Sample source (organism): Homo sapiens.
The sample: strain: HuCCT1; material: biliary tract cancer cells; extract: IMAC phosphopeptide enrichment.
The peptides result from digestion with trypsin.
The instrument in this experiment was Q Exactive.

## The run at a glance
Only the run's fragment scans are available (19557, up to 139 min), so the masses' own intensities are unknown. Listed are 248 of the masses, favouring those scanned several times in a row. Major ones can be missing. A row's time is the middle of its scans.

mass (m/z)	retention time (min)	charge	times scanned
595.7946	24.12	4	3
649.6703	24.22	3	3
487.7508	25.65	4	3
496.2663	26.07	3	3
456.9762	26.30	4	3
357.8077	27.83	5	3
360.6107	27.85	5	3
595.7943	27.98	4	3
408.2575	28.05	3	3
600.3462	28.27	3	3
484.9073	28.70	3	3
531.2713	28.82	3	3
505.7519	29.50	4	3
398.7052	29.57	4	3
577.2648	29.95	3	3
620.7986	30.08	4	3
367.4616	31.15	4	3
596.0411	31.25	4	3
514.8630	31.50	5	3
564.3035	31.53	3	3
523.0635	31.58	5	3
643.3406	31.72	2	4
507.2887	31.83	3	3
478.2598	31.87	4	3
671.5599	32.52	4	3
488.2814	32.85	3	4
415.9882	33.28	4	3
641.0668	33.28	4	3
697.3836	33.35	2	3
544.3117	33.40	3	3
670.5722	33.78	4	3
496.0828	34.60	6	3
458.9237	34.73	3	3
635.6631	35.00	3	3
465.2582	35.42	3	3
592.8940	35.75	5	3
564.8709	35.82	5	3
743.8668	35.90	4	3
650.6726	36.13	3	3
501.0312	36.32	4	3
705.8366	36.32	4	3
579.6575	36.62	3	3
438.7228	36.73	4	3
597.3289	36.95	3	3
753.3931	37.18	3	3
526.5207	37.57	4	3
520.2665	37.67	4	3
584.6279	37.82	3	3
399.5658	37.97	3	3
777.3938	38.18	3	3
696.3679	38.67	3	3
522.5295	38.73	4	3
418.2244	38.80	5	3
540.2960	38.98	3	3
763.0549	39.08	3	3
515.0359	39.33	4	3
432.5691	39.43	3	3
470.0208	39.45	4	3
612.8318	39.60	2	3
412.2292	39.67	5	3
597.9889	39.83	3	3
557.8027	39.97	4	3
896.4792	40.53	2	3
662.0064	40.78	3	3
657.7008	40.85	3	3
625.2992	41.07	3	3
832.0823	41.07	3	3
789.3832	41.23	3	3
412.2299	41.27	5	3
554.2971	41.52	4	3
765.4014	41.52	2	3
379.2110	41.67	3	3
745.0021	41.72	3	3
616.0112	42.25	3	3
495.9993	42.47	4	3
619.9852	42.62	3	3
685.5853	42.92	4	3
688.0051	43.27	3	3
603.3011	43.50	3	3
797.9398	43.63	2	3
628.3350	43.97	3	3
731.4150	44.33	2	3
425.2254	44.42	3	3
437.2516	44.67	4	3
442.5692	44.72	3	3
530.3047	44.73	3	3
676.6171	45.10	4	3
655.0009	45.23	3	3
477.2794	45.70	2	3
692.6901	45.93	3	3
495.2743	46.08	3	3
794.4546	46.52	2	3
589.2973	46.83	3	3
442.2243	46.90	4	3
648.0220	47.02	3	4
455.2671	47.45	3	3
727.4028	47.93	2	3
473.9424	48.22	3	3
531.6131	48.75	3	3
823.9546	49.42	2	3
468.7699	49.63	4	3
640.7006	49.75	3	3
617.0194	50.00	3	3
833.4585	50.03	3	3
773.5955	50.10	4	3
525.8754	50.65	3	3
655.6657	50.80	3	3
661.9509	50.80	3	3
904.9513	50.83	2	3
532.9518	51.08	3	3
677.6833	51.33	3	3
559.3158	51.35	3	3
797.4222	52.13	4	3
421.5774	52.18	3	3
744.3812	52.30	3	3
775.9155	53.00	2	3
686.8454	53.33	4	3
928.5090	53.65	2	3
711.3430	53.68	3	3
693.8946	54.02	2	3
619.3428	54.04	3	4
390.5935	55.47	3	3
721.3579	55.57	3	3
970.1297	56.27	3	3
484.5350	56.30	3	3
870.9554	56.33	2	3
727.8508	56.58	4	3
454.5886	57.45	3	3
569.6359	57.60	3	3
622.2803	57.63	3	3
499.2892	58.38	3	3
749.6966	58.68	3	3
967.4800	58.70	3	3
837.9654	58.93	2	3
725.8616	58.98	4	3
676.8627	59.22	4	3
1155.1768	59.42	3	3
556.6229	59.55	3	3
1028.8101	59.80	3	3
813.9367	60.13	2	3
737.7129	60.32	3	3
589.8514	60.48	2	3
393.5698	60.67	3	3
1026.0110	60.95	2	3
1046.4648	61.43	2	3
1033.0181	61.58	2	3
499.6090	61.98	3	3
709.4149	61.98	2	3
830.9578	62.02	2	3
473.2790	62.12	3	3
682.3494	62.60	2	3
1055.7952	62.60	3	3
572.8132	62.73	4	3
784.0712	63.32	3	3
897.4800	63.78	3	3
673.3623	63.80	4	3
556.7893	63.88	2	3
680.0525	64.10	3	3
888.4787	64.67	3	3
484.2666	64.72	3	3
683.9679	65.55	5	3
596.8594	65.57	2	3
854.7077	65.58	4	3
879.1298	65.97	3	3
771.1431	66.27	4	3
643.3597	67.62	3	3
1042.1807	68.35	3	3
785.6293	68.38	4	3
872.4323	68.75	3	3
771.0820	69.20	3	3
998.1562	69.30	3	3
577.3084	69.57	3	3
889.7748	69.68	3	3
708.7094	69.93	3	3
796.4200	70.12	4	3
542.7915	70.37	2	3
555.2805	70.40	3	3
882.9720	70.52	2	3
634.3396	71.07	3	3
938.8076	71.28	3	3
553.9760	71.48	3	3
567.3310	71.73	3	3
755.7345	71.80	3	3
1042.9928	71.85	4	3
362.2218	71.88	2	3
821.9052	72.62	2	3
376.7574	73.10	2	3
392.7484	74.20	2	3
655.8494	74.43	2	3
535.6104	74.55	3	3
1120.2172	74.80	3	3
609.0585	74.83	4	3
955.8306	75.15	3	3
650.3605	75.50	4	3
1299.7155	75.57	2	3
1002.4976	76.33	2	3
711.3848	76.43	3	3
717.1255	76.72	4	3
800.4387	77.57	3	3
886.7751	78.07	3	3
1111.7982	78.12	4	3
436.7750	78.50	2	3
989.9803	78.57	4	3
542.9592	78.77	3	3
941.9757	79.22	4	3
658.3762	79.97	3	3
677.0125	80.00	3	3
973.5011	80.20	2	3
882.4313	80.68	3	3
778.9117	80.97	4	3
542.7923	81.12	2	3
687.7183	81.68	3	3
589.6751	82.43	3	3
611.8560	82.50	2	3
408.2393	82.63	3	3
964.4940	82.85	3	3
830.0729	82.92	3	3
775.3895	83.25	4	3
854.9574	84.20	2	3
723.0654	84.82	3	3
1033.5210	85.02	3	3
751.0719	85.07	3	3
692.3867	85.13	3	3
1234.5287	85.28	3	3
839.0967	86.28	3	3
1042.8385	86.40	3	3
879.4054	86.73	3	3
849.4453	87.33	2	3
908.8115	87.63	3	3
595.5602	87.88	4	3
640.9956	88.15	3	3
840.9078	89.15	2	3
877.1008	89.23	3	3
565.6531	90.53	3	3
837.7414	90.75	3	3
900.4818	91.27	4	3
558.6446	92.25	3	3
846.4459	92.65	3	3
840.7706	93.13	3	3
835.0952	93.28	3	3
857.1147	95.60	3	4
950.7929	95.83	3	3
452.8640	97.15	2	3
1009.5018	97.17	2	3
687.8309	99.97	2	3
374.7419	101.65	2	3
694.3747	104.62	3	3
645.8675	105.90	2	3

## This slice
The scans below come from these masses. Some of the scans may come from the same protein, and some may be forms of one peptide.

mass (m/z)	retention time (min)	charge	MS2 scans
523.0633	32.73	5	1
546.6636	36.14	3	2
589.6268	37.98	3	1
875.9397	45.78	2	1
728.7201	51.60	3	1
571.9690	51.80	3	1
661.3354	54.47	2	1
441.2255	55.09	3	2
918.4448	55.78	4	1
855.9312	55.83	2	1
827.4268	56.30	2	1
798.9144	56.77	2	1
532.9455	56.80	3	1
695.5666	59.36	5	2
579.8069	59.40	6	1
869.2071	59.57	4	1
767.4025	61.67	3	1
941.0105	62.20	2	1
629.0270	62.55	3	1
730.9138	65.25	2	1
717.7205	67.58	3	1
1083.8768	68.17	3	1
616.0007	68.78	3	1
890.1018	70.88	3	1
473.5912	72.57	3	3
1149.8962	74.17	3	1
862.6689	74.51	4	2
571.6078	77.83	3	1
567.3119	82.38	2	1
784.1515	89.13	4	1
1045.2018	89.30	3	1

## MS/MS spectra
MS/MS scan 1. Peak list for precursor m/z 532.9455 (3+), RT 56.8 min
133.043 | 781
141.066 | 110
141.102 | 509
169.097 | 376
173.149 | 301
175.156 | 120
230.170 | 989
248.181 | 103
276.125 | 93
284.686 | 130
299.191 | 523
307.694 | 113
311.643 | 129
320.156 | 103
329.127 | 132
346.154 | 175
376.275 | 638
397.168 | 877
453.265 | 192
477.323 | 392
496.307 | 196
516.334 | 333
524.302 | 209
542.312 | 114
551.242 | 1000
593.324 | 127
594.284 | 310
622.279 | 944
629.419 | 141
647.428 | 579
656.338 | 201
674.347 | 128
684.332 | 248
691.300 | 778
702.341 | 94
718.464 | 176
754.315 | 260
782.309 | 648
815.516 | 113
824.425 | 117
ID: [TMT6plex]-S[Phospho]PGAC[Carbamidomethyl]PALGTK[TMT6plex]
Confidence in the match: 99%
From: Reticulon-3 (RTN3, O95197)
Peaks accounted for:
551.242  b3
230.170  intact tag
622.279  b4
397.168  b1
133.043  immonium C(cam)
782.309  b5
376.275  y1
647.428  y4
141.102  int PA-28
477.323  y2
169.097  int PA
516.334  y3-18
594.284  a4
754.315  a5
684.332  b5-98
524.302  b4-98
453.265  b3-98
718.464  y5
629.419  y4-18
329.127  int AC[Carbamidomethyl]P
815.516  y6

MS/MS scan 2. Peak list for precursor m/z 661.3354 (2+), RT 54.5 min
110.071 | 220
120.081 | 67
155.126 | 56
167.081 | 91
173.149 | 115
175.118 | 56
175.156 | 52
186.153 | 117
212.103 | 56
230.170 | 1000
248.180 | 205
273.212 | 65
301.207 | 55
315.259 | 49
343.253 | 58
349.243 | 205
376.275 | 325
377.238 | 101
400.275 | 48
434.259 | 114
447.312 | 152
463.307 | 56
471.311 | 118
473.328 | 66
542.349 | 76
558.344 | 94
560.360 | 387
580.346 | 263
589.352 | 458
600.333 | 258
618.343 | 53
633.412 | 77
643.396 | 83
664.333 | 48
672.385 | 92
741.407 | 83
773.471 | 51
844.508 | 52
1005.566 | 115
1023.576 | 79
ID: [TMT6plex]-FGM[Oxidation]T[Phospho]PSK[TMT6plex]
Confidence in the match: 99%
From: Transitional endoplasmic reticulum ATPase (VCP, P55072)
Peaks accounted for:
230.170  intact tag
560.360  y3
376.275  y1
349.243  a1
434.259  b2
377.238  b1
643.396  y4-98
542.349  y3-18
120.081  immonium F
463.307  y2
664.333  b4-98

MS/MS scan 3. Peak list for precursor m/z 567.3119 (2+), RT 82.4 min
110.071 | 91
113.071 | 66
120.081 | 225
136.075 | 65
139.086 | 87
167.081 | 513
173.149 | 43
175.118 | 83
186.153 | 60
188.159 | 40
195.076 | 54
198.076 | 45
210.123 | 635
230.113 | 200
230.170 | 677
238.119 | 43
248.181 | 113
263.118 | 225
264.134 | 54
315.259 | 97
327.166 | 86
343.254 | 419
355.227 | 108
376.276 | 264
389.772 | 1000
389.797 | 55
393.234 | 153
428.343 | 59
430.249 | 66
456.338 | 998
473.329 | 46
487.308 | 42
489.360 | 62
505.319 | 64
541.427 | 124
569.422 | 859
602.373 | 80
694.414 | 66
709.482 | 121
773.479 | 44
ID: [TMT6plex]-LLLAS[Phospho]PPN
Confidence in the match: 98%
From: Rho GTPase-activating protein 29 (ARHGAP29, Q52LW3)
Peaks accounted for:
456.338  b2
569.422  b3
230.170  intact tag
343.254  b1
230.113  y2
541.427  a3
709.482  b5-98
315.259  a1
327.166  y3
428.343  a2

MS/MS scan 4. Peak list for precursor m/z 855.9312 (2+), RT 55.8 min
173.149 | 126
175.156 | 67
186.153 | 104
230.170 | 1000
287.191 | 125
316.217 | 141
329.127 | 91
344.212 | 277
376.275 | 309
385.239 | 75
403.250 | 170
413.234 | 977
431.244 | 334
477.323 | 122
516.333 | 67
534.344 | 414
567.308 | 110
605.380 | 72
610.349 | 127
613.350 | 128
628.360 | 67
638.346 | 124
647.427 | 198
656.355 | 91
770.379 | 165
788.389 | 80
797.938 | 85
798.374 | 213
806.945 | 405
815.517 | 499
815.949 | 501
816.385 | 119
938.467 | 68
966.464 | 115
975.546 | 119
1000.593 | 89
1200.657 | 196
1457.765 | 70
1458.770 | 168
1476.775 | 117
Relative to scan 1, this peptide measures about 114.03 Da heavier. Recurring here: scan 1's y1, y2, y4 and y6.
ID: [TMT6plex]-GGS[Phospho]PGAC[Carbamidomethyl]PALGTK[TMT6plex]
Confidence in the match: 99%
From: Reticulon-3 (RTN3, O95197)
Peaks accounted for:
230.170  intact tag
413.234  b3-98
815.517  y6
534.344  y3
806.945  precursor-98(2+)
376.275  y1
344.212  b2
798.374  b7-98
647.427  y4
1200.657  y10
316.217  a2
287.191  b1
638.346  b6-98
477.323  y2
975.546  y7
966.464  b9-98
567.308  b5-98
329.127  int AC[Carbamidomethyl]P
516.333  y3-18

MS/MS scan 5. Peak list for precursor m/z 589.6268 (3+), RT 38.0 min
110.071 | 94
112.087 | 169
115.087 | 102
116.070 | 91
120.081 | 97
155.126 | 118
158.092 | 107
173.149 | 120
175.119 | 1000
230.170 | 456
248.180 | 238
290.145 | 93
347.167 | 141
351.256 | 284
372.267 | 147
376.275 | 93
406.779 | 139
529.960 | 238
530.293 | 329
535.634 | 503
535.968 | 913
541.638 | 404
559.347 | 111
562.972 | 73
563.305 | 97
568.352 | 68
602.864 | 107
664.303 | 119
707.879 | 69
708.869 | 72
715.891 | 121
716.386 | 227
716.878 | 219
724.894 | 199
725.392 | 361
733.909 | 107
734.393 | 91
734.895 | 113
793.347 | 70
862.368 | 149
ID: [TMT6plex]-K[TMT6plex]RS[Phospho]EGFSM[Oxidation]DR
Confidence in the match: 80%
Close rivals: [TMT6plex]-K[TMT6plex]RSEGFS[Phospho]M[Oxidation]DR, 5%
From: Hepatoma-derived growth factor-related protein 2 (HDGFL2, Q7Z4V5)
Peaks accounted for (first sequence):
175.119  y1
230.170  intact tag
112.087  immonium R-17
372.267  b2(2+)
406.779  b3-98(2+)
664.303  y6-64
158.092  y1-17
120.081  immonium F
290.145  y2
793.347  y7-64

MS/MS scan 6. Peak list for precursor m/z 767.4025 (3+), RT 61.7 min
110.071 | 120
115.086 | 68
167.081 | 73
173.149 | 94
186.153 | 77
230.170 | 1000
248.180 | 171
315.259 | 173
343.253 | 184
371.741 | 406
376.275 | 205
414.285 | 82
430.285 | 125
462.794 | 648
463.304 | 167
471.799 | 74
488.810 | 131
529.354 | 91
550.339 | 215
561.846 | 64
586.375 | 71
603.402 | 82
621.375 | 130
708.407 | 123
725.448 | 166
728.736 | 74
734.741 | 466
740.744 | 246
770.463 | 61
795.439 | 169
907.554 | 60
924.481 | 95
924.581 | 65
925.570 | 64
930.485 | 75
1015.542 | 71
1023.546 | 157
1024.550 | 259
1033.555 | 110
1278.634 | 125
ID: [TMT6plex]-ISVGRLS[Phospho]PQQESSASSK[TMT6plex] as its M+1 isotope
Confidence in the match: 99%
From: Zinc finger protein 40 (HIVEP1, P15822)
Peaks accounted for:
230.170  intact tag
462.794  b7-98(2+)
371.741  b5(2+)
550.339  y3
376.275  y1
343.253  b1
315.259  a1
795.439  y6
463.304  y2
725.448  b5-17
621.375  y4
430.285  b2
708.407  y5
924.481  y7
529.354  b3
586.375  b4
924.581  b7-98

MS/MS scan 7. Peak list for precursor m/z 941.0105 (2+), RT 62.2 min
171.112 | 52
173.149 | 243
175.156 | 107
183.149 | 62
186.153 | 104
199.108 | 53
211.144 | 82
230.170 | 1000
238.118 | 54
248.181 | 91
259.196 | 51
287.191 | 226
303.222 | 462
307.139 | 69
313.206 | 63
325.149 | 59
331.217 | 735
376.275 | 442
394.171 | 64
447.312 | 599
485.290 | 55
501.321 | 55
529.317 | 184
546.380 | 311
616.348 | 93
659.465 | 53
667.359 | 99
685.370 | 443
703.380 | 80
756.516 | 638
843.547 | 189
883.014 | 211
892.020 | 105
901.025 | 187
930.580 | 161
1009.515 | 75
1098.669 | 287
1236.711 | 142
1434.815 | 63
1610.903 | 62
ID: [TMT6plex]-TPTSS[Phospho]PASSPLVAK[TMT6plex]
Confidence in the match: 98%
From: Ribosomal RNA processing protein 1 homolog B (RRP1B, Q14684)
Peaks accounted for:
230.170  intact tag
331.217  b1
756.516  y5
447.312  y2
303.222  a1
685.370  b5-98
376.275  y1
546.380  y3
1098.669  y9
843.547  y6
529.317  b3
930.580  y7
892.020  precursor-98(2+)
616.348  b4
211.144  int PL
183.149  int PL-28
199.108  int PT
659.465  y4
171.112  int VA

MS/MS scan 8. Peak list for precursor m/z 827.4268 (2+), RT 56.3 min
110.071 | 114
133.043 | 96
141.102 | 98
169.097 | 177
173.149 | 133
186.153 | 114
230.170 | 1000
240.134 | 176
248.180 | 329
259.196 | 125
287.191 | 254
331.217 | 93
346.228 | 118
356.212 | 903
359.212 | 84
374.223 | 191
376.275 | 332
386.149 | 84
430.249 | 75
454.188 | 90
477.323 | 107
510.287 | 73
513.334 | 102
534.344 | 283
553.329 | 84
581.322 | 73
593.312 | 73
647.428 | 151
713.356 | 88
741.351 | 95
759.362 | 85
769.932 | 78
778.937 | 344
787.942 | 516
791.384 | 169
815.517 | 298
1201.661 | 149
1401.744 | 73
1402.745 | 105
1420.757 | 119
Relative to scan 4, this peptide measures about 57.01 Da lighter. Recurring here: scan 4's b1, y1, y2, y3, y4 and y6.
ID: [TMT6plex]-GS[Phospho]PGAC[Carbamidomethyl]PALGTK[TMT6plex]
Confidence in the match: 99%
From: Reticulon-3 (RTN3, O95197)
Peaks accounted for:
230.170  intact tag
356.212  b2-98
376.275  y1
815.517  y6
534.344  y3
287.191  b1
647.428  y4
259.196  a1
477.323  y2
133.043  immonium C(cam)
741.351  b6-98
454.188  b2
386.149  int PGAC[Carbamidomethyl]
581.322  b5-98
510.287  b4-98

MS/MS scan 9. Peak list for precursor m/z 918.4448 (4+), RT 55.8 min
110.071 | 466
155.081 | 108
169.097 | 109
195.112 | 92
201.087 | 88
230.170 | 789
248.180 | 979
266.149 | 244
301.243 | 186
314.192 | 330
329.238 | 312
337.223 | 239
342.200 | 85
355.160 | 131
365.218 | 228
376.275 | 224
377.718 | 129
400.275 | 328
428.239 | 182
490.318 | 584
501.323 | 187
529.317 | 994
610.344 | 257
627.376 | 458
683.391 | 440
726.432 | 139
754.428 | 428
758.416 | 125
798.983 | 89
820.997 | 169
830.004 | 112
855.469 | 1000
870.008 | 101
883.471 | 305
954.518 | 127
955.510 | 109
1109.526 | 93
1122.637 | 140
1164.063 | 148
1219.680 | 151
ID: [TMT6plex]-ARVAEPGAEATS[Phospho]STGEESGSEHPPAVPMHNK[TMT6plex] as its M+2 isotope
Confidence in the match: 10%
Close rivals: [TMT6plex]-ARVAEPGAEATSS[Phospho]TGEESGSEHPPAVPMHNK[TMT6plex] as its M+2 isotope, 10%; [TMT6plex]-ARVAEPGAEATSSTGEES[Phospho]GSEHPPAVPMHNK[TMT6plex] as its M+2 isotope, 10%; [TMT6plex]-ARVAEPGAEATSSTGEESGS[Phospho]EHPPAVPMHNK[TMT6plex] as its M+2 isotope, 10%
From: Ribosomal RNA processing protein 1 homolog B (RRP1B, Q14684), if the peptide is right
Peaks accounted for (first sequence):
855.469  y5
230.170  intact tag
490.318  y2
110.071  immonium H
627.376  y3
314.192  y3(2+)
610.344  y9(2+)
266.149  int PPA
365.218  int PPAV
376.275  y1
428.239  y5(2+)
1219.680  y9
355.160  int AEPG
758.416  y4

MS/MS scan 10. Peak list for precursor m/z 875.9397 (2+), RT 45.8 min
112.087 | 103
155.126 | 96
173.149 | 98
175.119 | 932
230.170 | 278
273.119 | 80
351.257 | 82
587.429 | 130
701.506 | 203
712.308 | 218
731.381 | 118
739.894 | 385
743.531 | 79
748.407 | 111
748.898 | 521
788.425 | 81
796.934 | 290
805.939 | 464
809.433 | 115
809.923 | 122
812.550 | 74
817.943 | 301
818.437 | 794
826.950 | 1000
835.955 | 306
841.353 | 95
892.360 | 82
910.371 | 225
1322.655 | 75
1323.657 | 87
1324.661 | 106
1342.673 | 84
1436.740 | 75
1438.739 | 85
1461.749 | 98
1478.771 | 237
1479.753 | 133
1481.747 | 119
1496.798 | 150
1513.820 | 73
ID: [TMT6plex]-K[TMT6plex]RS[Phospho]EGFSMDR
Confidence in the match: 99%
From: Hepatoma-derived growth factor-related protein 2 (HDGFL2, Q7Z4V5)
Peaks accounted for:
826.950  precursor-98(2+)
175.119  y1
739.894  b9-98(2+)
230.170  intact tag
1478.771  b9-98
910.371  y8-98
712.308  y6
587.429  b1
112.087  immonium R-17
1461.749  b8
841.353  y7
273.119  y2-17
743.531  b2
812.550  b3-98

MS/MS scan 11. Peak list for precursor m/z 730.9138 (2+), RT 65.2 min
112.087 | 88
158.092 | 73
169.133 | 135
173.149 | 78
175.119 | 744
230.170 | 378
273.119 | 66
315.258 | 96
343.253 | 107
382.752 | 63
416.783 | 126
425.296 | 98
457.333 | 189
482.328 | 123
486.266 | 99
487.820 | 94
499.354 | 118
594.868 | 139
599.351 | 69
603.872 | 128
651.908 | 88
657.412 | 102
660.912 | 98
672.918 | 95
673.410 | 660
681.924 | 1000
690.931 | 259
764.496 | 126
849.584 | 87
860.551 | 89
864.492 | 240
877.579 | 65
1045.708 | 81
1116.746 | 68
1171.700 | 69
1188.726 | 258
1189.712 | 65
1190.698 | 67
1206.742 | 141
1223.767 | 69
ID: [TMT6plex]-IRPVS[Phospho]LPVDR
Confidence in the match: 99%
From: Rho GTPase-activating protein 29 (ARHGAP29, Q52LW3)
Peaks accounted for:
681.924  precursor-98(2+)
175.119  y1
230.170  intact tag
1188.726  b9-98
864.492  y8-98
594.868  b9-98(2+)
764.496  b5-98
482.328  b2-17
499.354  b2
343.253  b1
486.266  y4
315.258  a1
487.820  b7-98(2+)
112.087  immonium R-17
158.092  y1-17
599.351  y5
273.119  y2-17
877.579  b6-98
382.752  b5-98(2+)

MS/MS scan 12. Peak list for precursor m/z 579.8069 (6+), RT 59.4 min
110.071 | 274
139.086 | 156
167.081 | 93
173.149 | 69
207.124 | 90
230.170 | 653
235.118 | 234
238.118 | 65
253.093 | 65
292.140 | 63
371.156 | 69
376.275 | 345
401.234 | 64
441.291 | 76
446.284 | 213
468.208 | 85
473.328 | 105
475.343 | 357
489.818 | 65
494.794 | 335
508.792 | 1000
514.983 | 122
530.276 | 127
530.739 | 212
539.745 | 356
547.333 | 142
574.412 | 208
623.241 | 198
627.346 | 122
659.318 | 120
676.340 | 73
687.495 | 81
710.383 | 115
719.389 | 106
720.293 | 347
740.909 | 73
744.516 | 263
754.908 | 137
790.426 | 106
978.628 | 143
ID: [TMT6plex]-GNEEK[TMT6plex]PAS[Phospho]PSAAVPPGTDHDPHGLVVK[TMT6plex]
Confidence in the match: 98%
From: Rho GTPase-activating protein 29 (ARHGAP29, Q52LW3)
Peaks accounted for:
508.792  b5(2+)
230.170  intact tag
475.343  y2
376.275  y1
110.071  immonium H
744.516  y5
235.118  int PH
574.412  y3
623.241  int PGTDHD
978.628  y7
547.333  y8(2+)
754.908  b11-98(2+)
530.276  b3
627.346  b8-98(2+)
659.318  b4
790.426  b12-98(2+)
719.389  b10-98(2+)
207.124  int PH-28
468.208  int PPGTD
687.495  y4
441.291  y6(2+)
676.340  b8(2+)
371.156  int PGTD
489.818  y7(2+)
253.093  int DH
401.234  b2
292.140  int PHG

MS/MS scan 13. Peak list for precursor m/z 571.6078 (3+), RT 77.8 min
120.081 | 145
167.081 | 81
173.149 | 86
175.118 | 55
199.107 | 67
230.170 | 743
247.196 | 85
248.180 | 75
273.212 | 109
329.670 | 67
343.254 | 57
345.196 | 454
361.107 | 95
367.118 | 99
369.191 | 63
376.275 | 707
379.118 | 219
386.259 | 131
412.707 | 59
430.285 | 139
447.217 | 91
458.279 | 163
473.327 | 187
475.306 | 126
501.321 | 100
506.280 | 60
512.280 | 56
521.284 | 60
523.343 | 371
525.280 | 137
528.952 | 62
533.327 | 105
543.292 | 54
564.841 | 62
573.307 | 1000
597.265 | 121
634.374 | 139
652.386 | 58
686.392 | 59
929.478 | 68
ID: not identified

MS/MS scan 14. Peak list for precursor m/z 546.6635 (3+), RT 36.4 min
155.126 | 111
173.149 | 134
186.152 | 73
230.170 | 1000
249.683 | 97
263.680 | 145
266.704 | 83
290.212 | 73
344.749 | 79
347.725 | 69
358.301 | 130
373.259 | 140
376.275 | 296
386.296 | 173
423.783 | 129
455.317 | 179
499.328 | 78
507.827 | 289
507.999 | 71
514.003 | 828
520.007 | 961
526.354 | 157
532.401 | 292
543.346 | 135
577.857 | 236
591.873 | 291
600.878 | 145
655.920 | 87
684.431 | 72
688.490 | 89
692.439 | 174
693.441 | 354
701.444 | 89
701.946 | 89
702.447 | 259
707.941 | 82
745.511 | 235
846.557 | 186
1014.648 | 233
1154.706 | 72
ID: unassigned

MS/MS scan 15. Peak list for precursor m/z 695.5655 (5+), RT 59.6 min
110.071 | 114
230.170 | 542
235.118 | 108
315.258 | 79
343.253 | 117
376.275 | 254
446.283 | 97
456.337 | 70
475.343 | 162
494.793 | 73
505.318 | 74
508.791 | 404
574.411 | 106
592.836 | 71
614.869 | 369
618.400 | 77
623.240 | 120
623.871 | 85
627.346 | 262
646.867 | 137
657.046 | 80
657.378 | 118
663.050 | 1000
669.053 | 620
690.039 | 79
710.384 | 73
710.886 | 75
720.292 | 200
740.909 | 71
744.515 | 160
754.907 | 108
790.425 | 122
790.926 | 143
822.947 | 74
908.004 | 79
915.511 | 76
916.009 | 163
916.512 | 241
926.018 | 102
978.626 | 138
The same neutral mass as scan 12, at another charge and at about the same time. Recurring here: that scan's b5(2+), y1, y2, y3, y5 and y7.
ID: [TMT6plex]-GNEEK[TMT6plex]PAS[Phospho]PSAAVPPGTDHDPHGLVVK[TMT6plex]
Confidence in the match: 90%
From: Rho GTPase-activating protein 29 (ARHGAP29, Q52LW3)
Peaks accounted for:
230.170  intact tag
508.791  b5(2+)
627.346  b8-98(2+)
376.275  y1
475.343  y2
744.515  y5
790.926  b12-98(2+) isotope
978.626  y7
790.425  b12-98(2+)
623.240  int PGTDHD
110.071  immonium H
754.907  b11-98(2+)
574.411  y3
592.836  b7(2+)

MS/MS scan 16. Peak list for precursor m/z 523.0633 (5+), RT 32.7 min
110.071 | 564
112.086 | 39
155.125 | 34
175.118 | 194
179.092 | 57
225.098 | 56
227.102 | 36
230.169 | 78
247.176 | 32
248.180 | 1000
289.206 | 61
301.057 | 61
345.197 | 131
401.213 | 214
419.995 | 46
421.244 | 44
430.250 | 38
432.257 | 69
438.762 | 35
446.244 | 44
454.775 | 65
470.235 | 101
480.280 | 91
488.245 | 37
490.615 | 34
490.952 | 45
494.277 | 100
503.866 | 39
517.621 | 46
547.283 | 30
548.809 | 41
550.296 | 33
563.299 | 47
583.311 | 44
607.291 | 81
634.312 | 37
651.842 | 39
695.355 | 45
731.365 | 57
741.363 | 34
ID: no reliable match

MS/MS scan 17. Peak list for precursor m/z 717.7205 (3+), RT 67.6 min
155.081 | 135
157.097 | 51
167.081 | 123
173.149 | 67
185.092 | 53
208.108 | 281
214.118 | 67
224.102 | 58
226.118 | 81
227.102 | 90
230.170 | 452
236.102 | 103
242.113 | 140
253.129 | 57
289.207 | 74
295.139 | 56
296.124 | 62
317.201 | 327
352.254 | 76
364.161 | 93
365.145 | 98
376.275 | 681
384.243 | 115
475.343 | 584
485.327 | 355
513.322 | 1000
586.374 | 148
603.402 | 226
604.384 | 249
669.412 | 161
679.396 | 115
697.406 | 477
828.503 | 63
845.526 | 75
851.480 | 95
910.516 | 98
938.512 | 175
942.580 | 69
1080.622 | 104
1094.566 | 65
ID: unidentified

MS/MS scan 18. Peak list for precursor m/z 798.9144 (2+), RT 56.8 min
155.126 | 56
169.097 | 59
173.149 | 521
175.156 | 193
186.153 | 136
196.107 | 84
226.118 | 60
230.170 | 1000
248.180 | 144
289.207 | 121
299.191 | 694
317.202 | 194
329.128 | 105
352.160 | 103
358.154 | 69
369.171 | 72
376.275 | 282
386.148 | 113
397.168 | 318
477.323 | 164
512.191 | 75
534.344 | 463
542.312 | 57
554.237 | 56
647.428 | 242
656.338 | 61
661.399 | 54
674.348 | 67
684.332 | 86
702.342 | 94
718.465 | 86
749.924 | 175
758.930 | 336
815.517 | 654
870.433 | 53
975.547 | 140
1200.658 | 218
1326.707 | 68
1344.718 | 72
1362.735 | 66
The same neutral mass as scan 1, in a different charge state and at about the same time. The peaks in common include scan 1's b1, y1, y2, y4, y5 and y6.
ID: [TMT6plex]-S[Phospho]PGAC[Carbamidomethyl]PALGTK[TMT6plex]
Confidence in the match: 99%
From: Reticulon-3 (RTN3, O95197)
Peaks accounted for:
230.170  intact tag
815.517  y6
534.344  y3
397.168  b1
376.275  y1
647.428  y4
1200.658  y10
749.924  precursor-98(2+)
477.323  y2
975.547  y7
386.148  int PGAC[Carbamidomethyl]
329.128  int AC[Carbamidomethyl]P
684.332  b5-98
718.465  y5
369.171  a1
226.118  int PGA
554.237  int PGAC[Carbamidomethyl]PA

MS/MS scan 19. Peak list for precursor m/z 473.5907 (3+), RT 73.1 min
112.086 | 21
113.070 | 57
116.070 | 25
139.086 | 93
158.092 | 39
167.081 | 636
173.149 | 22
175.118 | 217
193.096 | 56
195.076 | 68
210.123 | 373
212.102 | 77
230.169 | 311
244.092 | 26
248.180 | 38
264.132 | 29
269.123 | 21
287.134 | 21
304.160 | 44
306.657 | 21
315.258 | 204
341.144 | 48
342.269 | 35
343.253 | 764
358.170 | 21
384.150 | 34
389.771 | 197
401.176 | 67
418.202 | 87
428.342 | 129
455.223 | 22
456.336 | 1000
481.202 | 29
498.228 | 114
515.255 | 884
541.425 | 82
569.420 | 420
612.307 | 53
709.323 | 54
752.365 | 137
Against scan 3, this peptide measures about 285.14 Da heavier. Recurring here: that scan's b1, b2 and b3. Moved by the same mass: that scan's y2 to 515.255 (y4 here), y3 to 612.307 (y5 here).
ID: [TMT6plex]-LLLAS[Phospho]PPNER
Confidence in the match: 99%
From: Rho GTPase-activating protein 29 (ARHGAP29, Q52LW3)
Peaks accounted for:
456.336  b2
515.255  y4
343.253  b1
569.420  b3
230.169  intact tag
175.118  y1
315.258  a1
752.365  y7-98
428.342  a2
498.228  y4-17
418.202  y3
541.425  a3
212.102  int PN
401.176  y3-17
612.307  y5
341.144  int PNE
304.160  y2
158.092  y1-17
244.092  int NE
287.134  y2-17
306.657  y5(2+)
112.086  immonium R-17

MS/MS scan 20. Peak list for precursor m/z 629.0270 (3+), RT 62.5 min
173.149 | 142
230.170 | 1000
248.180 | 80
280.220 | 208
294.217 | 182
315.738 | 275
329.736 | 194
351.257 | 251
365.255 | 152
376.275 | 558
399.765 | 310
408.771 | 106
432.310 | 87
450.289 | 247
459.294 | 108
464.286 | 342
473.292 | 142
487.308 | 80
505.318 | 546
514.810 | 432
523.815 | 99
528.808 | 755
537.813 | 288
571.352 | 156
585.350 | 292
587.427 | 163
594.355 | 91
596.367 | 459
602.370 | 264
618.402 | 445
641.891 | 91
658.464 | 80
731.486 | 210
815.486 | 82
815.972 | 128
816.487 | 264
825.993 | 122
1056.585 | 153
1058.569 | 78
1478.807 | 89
ID: [TMT6plex]-K[TMT6plex]AAS[Phospho]EELLEK[TMT6plex]
Confidence in the match: 99%
From: FYVE, RhoGEF and PH domain-containing protein 6 (FGD6, Q6ZV73)
Peaks accounted for:
230.170  intact tag
528.808  b6-98(2+)
376.275  y1
505.318  y2
596.367  precursor-98(3+)
618.402  y3
464.286  b5-98(2+)
399.765  b4-98(2+)
585.350  b7-98(2+)
731.486  y4
329.736  b2(2+)
294.217  b1(2+)
587.427  b1
365.255  b3(2+)
641.891  b8-98(2+)
658.464  b2
487.308  y2-18

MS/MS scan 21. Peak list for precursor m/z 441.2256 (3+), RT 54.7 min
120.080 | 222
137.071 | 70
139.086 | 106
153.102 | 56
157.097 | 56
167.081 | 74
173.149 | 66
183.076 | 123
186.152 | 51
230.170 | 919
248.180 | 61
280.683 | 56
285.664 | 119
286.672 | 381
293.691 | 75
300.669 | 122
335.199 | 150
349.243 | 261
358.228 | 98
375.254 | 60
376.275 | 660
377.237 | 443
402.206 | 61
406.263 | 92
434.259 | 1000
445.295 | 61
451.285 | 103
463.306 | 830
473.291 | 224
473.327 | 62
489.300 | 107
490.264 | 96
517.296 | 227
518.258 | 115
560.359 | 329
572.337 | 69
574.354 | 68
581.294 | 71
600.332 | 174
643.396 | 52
Same neutral mass as scan 2, at another charge and at about the same time. Recurring here: scan 2's b1, b2, y1, y2 and y3.
ID: [TMT6plex]-FGM[Oxidation]T[Phospho]PSK[TMT6plex]
Confidence in the match: 99%
From: Transitional endoplasmic reticulum ATPase (VCP, P55072)
Peaks accounted for:
434.259  b2
230.170  intact tag
463.306  y2
376.275  y1
377.237  b1
560.359  y3
349.243  a1
517.296  b3-64
120.080  immonium F
406.263  a2
581.294  b3
445.295  y2-18
280.683  y3(2+)
643.396  y4-98

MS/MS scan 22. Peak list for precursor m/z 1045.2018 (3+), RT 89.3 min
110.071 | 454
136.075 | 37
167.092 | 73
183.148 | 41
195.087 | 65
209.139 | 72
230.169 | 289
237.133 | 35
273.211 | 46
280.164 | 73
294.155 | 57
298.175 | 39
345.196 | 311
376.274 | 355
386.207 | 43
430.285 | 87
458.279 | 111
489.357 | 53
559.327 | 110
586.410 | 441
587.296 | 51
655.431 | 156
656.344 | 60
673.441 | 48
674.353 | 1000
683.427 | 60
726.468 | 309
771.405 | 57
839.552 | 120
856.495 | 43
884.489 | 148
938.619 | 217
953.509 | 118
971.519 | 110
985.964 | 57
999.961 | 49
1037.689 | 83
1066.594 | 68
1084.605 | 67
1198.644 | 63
ID: [TMT6plex]-DITDPLSLNTC[Carbamidomethyl]TDEGHVVLAS[Phospho]PLK[TMT6plex]
Confidence in the match: 99%
From: 7SK snRNA methylphosphate capping enzyme (MEPCE, Q7L2J0)
Peaks accounted for:
674.353  b4
110.071  immonium H
586.410  y3
376.274  y1
345.196  b1
726.468  y5-98
230.169  intact tag
938.619  y7-98
655.431  y4-98
884.489  b6
839.552  y6-98
953.509  b7-18
458.279  b2
559.327  b3
971.519  b7
430.285  a2
1037.689  y8-98
280.164  int PLS-18
167.092  int GH-28
209.139  int HV-28
1066.594  b8-18
1084.605  b8
195.087  int GH
1198.644  b9
656.344  b4-18
294.155  int GHV
771.405  b5
489.357  y2
999.961  b16(2+)
856.495  a6
298.175  int PLS
237.133  int HV

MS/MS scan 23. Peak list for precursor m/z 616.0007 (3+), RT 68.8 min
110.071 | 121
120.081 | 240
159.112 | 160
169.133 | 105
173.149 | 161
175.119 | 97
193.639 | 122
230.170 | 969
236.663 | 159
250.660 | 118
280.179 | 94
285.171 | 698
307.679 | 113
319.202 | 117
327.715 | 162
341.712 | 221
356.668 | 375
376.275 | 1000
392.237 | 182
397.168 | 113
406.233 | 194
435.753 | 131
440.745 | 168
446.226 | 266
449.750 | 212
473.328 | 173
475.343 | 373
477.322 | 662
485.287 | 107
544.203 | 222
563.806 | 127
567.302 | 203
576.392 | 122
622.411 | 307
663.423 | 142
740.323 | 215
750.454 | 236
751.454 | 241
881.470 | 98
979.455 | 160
ID: [TMT6plex]-RNS[Phospho]LESVEFVK[TMT6plex]
Confidence in the match: 99%
From: Protein INSYN2B (INSYN2B, A6NMK8)
Peaks accounted for:
376.275  y1
230.170  intact tag
285.171  b3-98(2+)
475.343  y2
622.411  y3
751.454  y4
120.081  immonium F
341.712  b4-98(2+)
449.750  b6-98(2+)
406.233  b5-98(2+)
563.806  b8-98(2+)
193.639  b1(2+)
250.660  b2(2+)

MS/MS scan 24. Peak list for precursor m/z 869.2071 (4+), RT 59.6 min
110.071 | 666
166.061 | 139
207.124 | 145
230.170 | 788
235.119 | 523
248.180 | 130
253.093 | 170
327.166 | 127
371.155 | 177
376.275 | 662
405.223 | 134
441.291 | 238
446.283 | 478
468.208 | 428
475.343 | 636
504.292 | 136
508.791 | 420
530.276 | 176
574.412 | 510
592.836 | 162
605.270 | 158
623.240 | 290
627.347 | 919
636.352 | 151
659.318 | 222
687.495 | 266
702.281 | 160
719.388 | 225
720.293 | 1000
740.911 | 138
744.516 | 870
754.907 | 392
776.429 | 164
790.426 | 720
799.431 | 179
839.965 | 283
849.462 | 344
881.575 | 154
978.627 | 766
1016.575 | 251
Same neutral mass as scan 12, in a different charge state and at about the same time. Recurring here: that scan's b5(2+), y1, y2, y3, y4, y5, y6(2+) and y7.
ID: [TMT6plex]-GNEEK[TMT6plex]PAS[Phospho]PSAAVPPGTDHDPHGLVVK[TMT6plex]
Confidence in the match: 70%
Close rivals: [TMT6plex]-GNEEK[TMT6plex]PASPS[Phospho]AAVPPGTDHDPHGLVVK[TMT6plex], 25%
From: Rho GTPase-activating protein 29 (ARHGAP29, Q52LW3)
Peaks accounted for (first sequence):
627.347  b8-98(2+)
744.516  y5
230.170  intact tag
978.627  y7
790.426  b12-98(2+)
110.071  immonium H
376.275  y1
475.343  y2
235.119  int PH
574.412  y3
468.208  int PPGTD
508.791  b5(2+)
754.907  b11-98(2+)
849.462  y14(2+)
623.240  int PGTDHD
839.965  b13-98(2+)
687.495  y4
1016.575  b5
441.291  y6(2+)
719.388  b10-98(2+)
659.318  b4
371.155  int PGTD
530.276  b3
253.093  int DH
592.836  b7(2+)
605.270  int PPGTDH
881.575  y6
207.124  int PH-28
504.292  int PHGLV
405.223  int PHGL
327.166  int PSAA

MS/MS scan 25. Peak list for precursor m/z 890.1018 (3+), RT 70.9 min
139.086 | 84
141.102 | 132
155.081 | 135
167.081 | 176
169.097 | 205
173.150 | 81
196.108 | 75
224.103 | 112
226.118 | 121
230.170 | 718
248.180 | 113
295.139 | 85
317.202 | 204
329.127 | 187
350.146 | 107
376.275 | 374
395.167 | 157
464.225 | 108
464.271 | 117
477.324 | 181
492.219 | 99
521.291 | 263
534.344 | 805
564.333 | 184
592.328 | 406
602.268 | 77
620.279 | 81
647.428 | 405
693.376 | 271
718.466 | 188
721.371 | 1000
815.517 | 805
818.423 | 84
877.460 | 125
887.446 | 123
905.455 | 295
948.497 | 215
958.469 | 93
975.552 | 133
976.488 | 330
Against scan 4, this peptide measures about 957.44 Da heavier. The peaks in common include scan 4's y1, y2, y3, y4, y6 and y7.
ID: [TMT6plex]-SFGAEPSAPGGGGS[Phospho]PGAC[Carbamidomethyl]PALGTK[TMT6plex]
Confidence in the match: 99%
From: Reticulon-3 (RTN3, O95197)
Peaks accounted for:
721.371  b5
815.517  y6
534.344  y3
230.170  intact tag
592.328  b4
647.428  y4
376.275  y1
976.488  b8
905.455  b7
693.376  a5
521.291  b3
948.497  a8
169.097  int AP
317.202  b1
718.466  y5
329.127  int AC[Carbamidomethyl]P
564.333  a4
477.324  y2
155.081  int PG
975.552  y7
141.102  int AP-28
877.460  a7
887.446  b7-18
226.118  int APG
464.271  b2
818.423  b6

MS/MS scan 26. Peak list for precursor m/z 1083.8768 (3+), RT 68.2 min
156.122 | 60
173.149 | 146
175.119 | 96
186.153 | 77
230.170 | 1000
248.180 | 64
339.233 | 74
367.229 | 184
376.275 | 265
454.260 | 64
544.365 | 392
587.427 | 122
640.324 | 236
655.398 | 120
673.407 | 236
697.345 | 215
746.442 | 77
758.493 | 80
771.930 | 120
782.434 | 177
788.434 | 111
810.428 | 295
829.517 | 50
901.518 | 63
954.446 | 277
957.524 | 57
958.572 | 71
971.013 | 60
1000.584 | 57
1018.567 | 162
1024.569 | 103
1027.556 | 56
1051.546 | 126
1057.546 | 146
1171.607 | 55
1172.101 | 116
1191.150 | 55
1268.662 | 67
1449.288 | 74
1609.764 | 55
ID: [TMT6plex]-HSADGIPPTVLRS[Phospho]PVGLSSDGISSSSSSSR
Confidence in the match: 80%
Close rivals: [TMT6plex]-HSADGIPPT[Phospho]VLRSPVGLSSDGISSSSSSSR, 10%
From: Cyclin-T2 (CCNT2, O60583)
Peaks accounted for (first sequence):
230.170  intact tag
810.428  b6
954.446  y10
640.324  b4
697.345  b5
367.229  b1
782.434  a6
771.930  b13-98(2+)
1172.101  y24-98(2+) isotope
175.119  y1
339.233  a1
454.260  b2
1609.764  y17
1171.607  y24-98(2+)

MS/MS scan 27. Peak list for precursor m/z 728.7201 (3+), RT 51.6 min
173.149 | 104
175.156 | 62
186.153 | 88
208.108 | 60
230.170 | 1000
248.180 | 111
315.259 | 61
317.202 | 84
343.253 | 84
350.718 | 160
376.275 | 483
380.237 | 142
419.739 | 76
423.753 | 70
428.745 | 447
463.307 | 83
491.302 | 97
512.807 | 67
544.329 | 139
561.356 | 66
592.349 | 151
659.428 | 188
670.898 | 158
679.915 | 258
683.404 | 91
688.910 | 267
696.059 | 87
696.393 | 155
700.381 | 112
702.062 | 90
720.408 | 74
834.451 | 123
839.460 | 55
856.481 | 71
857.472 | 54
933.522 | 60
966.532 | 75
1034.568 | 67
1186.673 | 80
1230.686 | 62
ID: [TMT6plex]-IGSGRSS[Phospho]PVTVNQTDK[TMT6plex]
Confidence in the match: 90%
Close rivals: [TMT6plex]-IGSGRS[Phospho]SPVTVNQTDK[TMT6plex], 5%
From: Neuron navigator 3 (NAV3, Q8IVL0)
Peaks accounted for (first sequence):
230.170  intact tag
376.275  y1
428.745  b7-98(2+)
350.718  b5(2+)
696.393  precursor-98(3+) isotope
592.349  y3
544.329  b4
834.451  y5
491.302  y2
683.404  b5-17
696.059  precursor-98(3+)
343.253  b1
720.408  y4
856.481  b7-98
1034.568  y7
1230.686  y9
315.259  a1
933.522  y6

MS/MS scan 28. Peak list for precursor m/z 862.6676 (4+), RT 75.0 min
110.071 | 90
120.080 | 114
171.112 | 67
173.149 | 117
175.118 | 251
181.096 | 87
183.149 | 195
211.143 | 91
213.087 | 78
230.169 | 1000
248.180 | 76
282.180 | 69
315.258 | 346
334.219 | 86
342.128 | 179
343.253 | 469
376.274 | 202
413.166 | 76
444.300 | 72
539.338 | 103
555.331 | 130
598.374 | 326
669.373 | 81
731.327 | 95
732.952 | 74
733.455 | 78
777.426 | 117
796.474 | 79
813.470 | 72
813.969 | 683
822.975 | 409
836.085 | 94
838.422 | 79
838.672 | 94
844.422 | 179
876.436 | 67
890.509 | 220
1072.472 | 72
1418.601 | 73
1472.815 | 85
ID: [TMT6plex]-LPDS[Phospho]SNK[TMT6plex]IEEDRC[Carbamidomethyl]SNSADITGPSFIR as its M+1 isotope
Confidence in the match: 20%
Close rivals: [TMT6plex]-LPDSS[Phospho]NK[TMT6plex]IEEDRC[Carbamidomethyl]SNSADITGPSFIR as its M+1 isotope, 10%; [TMT6plex]-LPDSSNK[TMT6plex]IEEDRC[Carbamidomethyl]SNS[Phospho]ADITGPSFIR as its M+1 isotope, 5%; [TMT6plex]-LPDS[Phospho]SN[Deamidated]K[TMT6plex]IEEDRC[Carbamidomethyl]SNSADITGPSFIR, 5%
From: Rho GTPase-activating protein 29 (ARHGAP29, Q52LW3), if the peptide is right
Peaks accounted for (first sequence):
230.169  intact tag
343.253  b1
315.258  a1
175.118  y1
890.509  y8
555.331  b3
777.426  y7
120.080  immonium F

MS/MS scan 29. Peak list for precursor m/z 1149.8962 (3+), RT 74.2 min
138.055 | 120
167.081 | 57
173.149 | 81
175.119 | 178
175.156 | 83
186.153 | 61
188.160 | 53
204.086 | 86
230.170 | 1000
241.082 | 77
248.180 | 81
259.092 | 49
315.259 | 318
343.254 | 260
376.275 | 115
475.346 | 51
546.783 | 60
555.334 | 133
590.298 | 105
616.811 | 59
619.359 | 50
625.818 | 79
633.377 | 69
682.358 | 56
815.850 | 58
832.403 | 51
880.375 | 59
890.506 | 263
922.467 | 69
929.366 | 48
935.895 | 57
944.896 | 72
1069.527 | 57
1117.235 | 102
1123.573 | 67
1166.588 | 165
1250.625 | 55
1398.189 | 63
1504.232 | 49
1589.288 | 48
ID: [TMT6plex]-LPDSSNK[TMT6plex]IEEDRC[Carbamidomethyl]SNS[Phospho]ADITGPSFIR as its M+1 isotope
Confidence in the match: 15%
Close rivals: [TMT6plex]-LPDSSNK[TMT6plex]IEEDRC[Carbamidomethyl]S[Phospho]NSADITGPSFIR as its M+1 isotope, 15%; [TMT6plex]-LPDS[Phospho]SNK[TMT6plex]IEEDRC[Carbamidomethyl]SNSADITGPSFIR as its M+1 isotope, 10%; [TMT6plex]-LPDSS[Phospho]NK[TMT6plex]IEEDRC[Carbamidomethyl]SNSADITGPSFIR as its M+1 isotope, 10%
From: Rho GTPase-activating protein 29 (ARHGAP29, Q52LW3), if the peptide is right
Peaks accounted for (first sequence):
230.170  intact tag
315.259  a1
890.506  y8
343.254  b1
175.119  y1
555.334  b3
619.359  y5

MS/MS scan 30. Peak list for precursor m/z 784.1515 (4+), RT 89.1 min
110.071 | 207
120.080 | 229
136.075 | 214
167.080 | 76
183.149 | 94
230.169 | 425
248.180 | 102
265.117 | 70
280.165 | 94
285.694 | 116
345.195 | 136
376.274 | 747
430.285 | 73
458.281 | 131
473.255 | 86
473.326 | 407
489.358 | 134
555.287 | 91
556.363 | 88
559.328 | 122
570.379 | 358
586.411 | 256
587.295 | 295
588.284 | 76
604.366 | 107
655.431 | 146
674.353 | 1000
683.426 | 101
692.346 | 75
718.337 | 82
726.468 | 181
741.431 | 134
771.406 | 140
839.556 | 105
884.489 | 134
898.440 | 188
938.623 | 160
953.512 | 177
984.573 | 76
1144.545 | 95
Same neutral mass as scan 22, in a different charge state and at about the same time. Shared peaks include that scan's b2, b3, b4, b5, b6, y1, y2 and y3.
ID: [TMT6plex]-DITDPLSLNTC[Carbamidomethyl]TDEGHVVLAS[Phospho]PLK[TMT6plex]
Confidence in the match: 99%
From: 7SK snRNA methylphosphate capping enzyme (MEPCE, Q7L2J0)
Peaks accounted for:
674.353  b4
376.274  y1
230.169  intact tag
586.411  y3
110.071  immonium H
726.468  y5-98
953.512  b7-18
938.623  y7-98
655.431  y4-98
771.406  b5
345.195  b1
884.489  b6
489.358  y2
458.281  b2
559.328  b3
839.556  y6-98
430.285  a2

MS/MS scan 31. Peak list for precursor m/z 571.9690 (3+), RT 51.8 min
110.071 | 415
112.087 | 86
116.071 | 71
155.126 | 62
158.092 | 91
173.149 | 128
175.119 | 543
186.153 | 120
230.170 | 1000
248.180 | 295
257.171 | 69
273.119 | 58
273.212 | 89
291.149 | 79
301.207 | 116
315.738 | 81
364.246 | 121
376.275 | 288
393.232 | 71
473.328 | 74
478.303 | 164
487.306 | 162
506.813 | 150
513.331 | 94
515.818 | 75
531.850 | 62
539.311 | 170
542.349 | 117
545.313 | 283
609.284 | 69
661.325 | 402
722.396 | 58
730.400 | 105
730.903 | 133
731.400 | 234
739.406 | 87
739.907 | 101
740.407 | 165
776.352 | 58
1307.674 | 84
ID: [TMT6plex]-AK[TMT6plex]S[Phospho]LDGVTNDR
Confidence in the match: 99%
From: 7-dehydrocholesterol reductase (DHCR7, Q9UBM7)
Peaks accounted for:
230.170  intact tag
175.119  y1
661.325  y6
539.311  precursor-98(3+)
478.303  b5-98(2+)
506.813  b6-98(2+)
364.246  b3-98(2+)
301.207  b1
158.092  y1-17
273.212  a1
112.087  immonium R-17
776.352  y7
273.119  y2-17

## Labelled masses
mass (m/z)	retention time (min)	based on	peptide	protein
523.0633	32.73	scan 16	unknown	-
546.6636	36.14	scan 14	unknown	-
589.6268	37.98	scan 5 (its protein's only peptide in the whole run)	[TMT6plex]-K[TMT6plex]RS[Phospho]EGFSM[Oxidation]DR (site uncertain)	HDGFL2 (rests on one peptide)
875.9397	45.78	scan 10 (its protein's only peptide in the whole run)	[TMT6plex]-K[TMT6plex]RS[Phospho]EGFSMDR	HDGFL2 (rests on one peptide)
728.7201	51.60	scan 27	[TMT6plex]-IGSGRSS[Phospho]PVTVNQTDK[TMT6plex] (site uncertain)	NAV3
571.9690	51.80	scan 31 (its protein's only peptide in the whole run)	[TMT6plex]-AK[TMT6plex]S[Phospho]LDGVTNDR	DHCR7 (rests on one peptide)
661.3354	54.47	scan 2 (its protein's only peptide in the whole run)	[TMT6plex]-FGM[Oxidation]T[Phospho]PSK[TMT6plex]	VCP (rests on one peptide)
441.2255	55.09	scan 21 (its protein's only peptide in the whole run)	[TMT6plex]-FGM[Oxidation]T[Phospho]PSK[TMT6plex]	VCP (rests on one peptide)
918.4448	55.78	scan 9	[TMT6plex]-ARVAEPGAEATS[Phospho]STGEESGSEHPPAVPMHNK[TMT6plex] as its M+2 isotope (only a guess)	RRP1B, if the peptide is right
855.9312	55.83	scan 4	[TMT6plex]-GGS[Phospho]PGAC[Carbamidomethyl]PALGTK[TMT6plex]	RTN3
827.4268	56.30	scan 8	[TMT6plex]-GS[Phospho]PGAC[Carbamidomethyl]PALGTK[TMT6plex]	RTN3
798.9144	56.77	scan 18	[TMT6plex]-S[Phospho]PGAC[Carbamidomethyl]PALGTK[TMT6plex]	RTN3
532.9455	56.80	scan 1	[TMT6plex]-S[Phospho]PGAC[Carbamidomethyl]PALGTK[TMT6plex]	RTN3
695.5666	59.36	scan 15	[TMT6plex]-GNEEK[TMT6plex]PAS[Phospho]PSAAVPPGTDHDPHGLVVK[TMT6plex]	ARHGAP29
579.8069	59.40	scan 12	[TMT6plex]-GNEEK[TMT6plex]PAS[Phospho]PSAAVPPGTDHDPHGLVVK[TMT6plex]	ARHGAP29
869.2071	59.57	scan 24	[TMT6plex]-GNEEK[TMT6plex]PAS[Phospho]PSAAVPPGTDHDPHGLVVK[TMT6plex] (site uncertain)	ARHGAP29
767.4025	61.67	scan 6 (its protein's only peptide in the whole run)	[TMT6plex]-ISVGRLS[Phospho]PQQESSASSK[TMT6plex] as its M+1 isotope	HIVEP1 (rests on one peptide)
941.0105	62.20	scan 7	[TMT6plex]-TPTSS[Phospho]PASSPLVAK[TMT6plex]	RRP1B
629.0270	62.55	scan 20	[TMT6plex]-K[TMT6plex]AAS[Phospho]EELLEK[TMT6plex]	FGD6
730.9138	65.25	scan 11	[TMT6plex]-IRPVS[Phospho]LPVDR	ARHGAP29
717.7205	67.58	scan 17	unknown	-
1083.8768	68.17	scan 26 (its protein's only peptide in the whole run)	[TMT6plex]-HSADGIPPTVLRS[Phospho]PVGLSSDGISSSSSSSR (site uncertain)	CCNT2 (rests on one peptide)
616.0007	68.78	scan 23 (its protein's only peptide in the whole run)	[TMT6plex]-RNS[Phospho]LESVEFVK[TMT6plex]	INSYN2B (rests on one peptide)
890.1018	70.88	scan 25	[TMT6plex]-SFGAEPSAPGGGGS[Phospho]PGAC[Carbamidomethyl]PALGTK[TMT6plex]	RTN3
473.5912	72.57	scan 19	[TMT6plex]-LLLAS[Phospho]PPNER	ARHGAP29
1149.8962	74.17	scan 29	[TMT6plex]-LPDSSNK[TMT6plex]IEEDRC[Carbamidomethyl]SNS[Phospho]ADITGPSFIR as its M+1 isotope (only a guess)	ARHGAP29, if the peptide is right
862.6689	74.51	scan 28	[TMT6plex]-LPDS[Phospho]SNK[TMT6plex]IEEDRC[Carbamidomethyl]SNSADITGPSFIR as its M+1 isotope (only a guess)	ARHGAP29, if the peptide is right
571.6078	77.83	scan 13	unknown	-
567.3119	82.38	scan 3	[TMT6plex]-LLLAS[Phospho]PPN	ARHGAP29
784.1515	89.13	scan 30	[TMT6plex]-DITDPLSLNTC[Carbamidomethyl]TDEGHVVLAS[Phospho]PLK[TMT6plex]	MEPCE
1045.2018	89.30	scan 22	[TMT6plex]-DITDPLSLNTC[Carbamidomethyl]TDEGHVVLAS[Phospho]PLK[TMT6plex]	MEPCE

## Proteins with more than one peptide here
- Scans 1, 4, 8, 18 and 25: 4 peptides of Reticulon-3 (RTN3, O95197). These scans cover residues 17-40 of its 1032 residues.
- Scans 3, 11, 12, 15, 19 and 24: 4 peptides of Rho GTPase-activating protein 29 (ARHGAP29, Q52LW3). These scans cover residues 1015-1034 and 1178-1204 of its 1261 residues. Scans 28 and 29 may belong here too.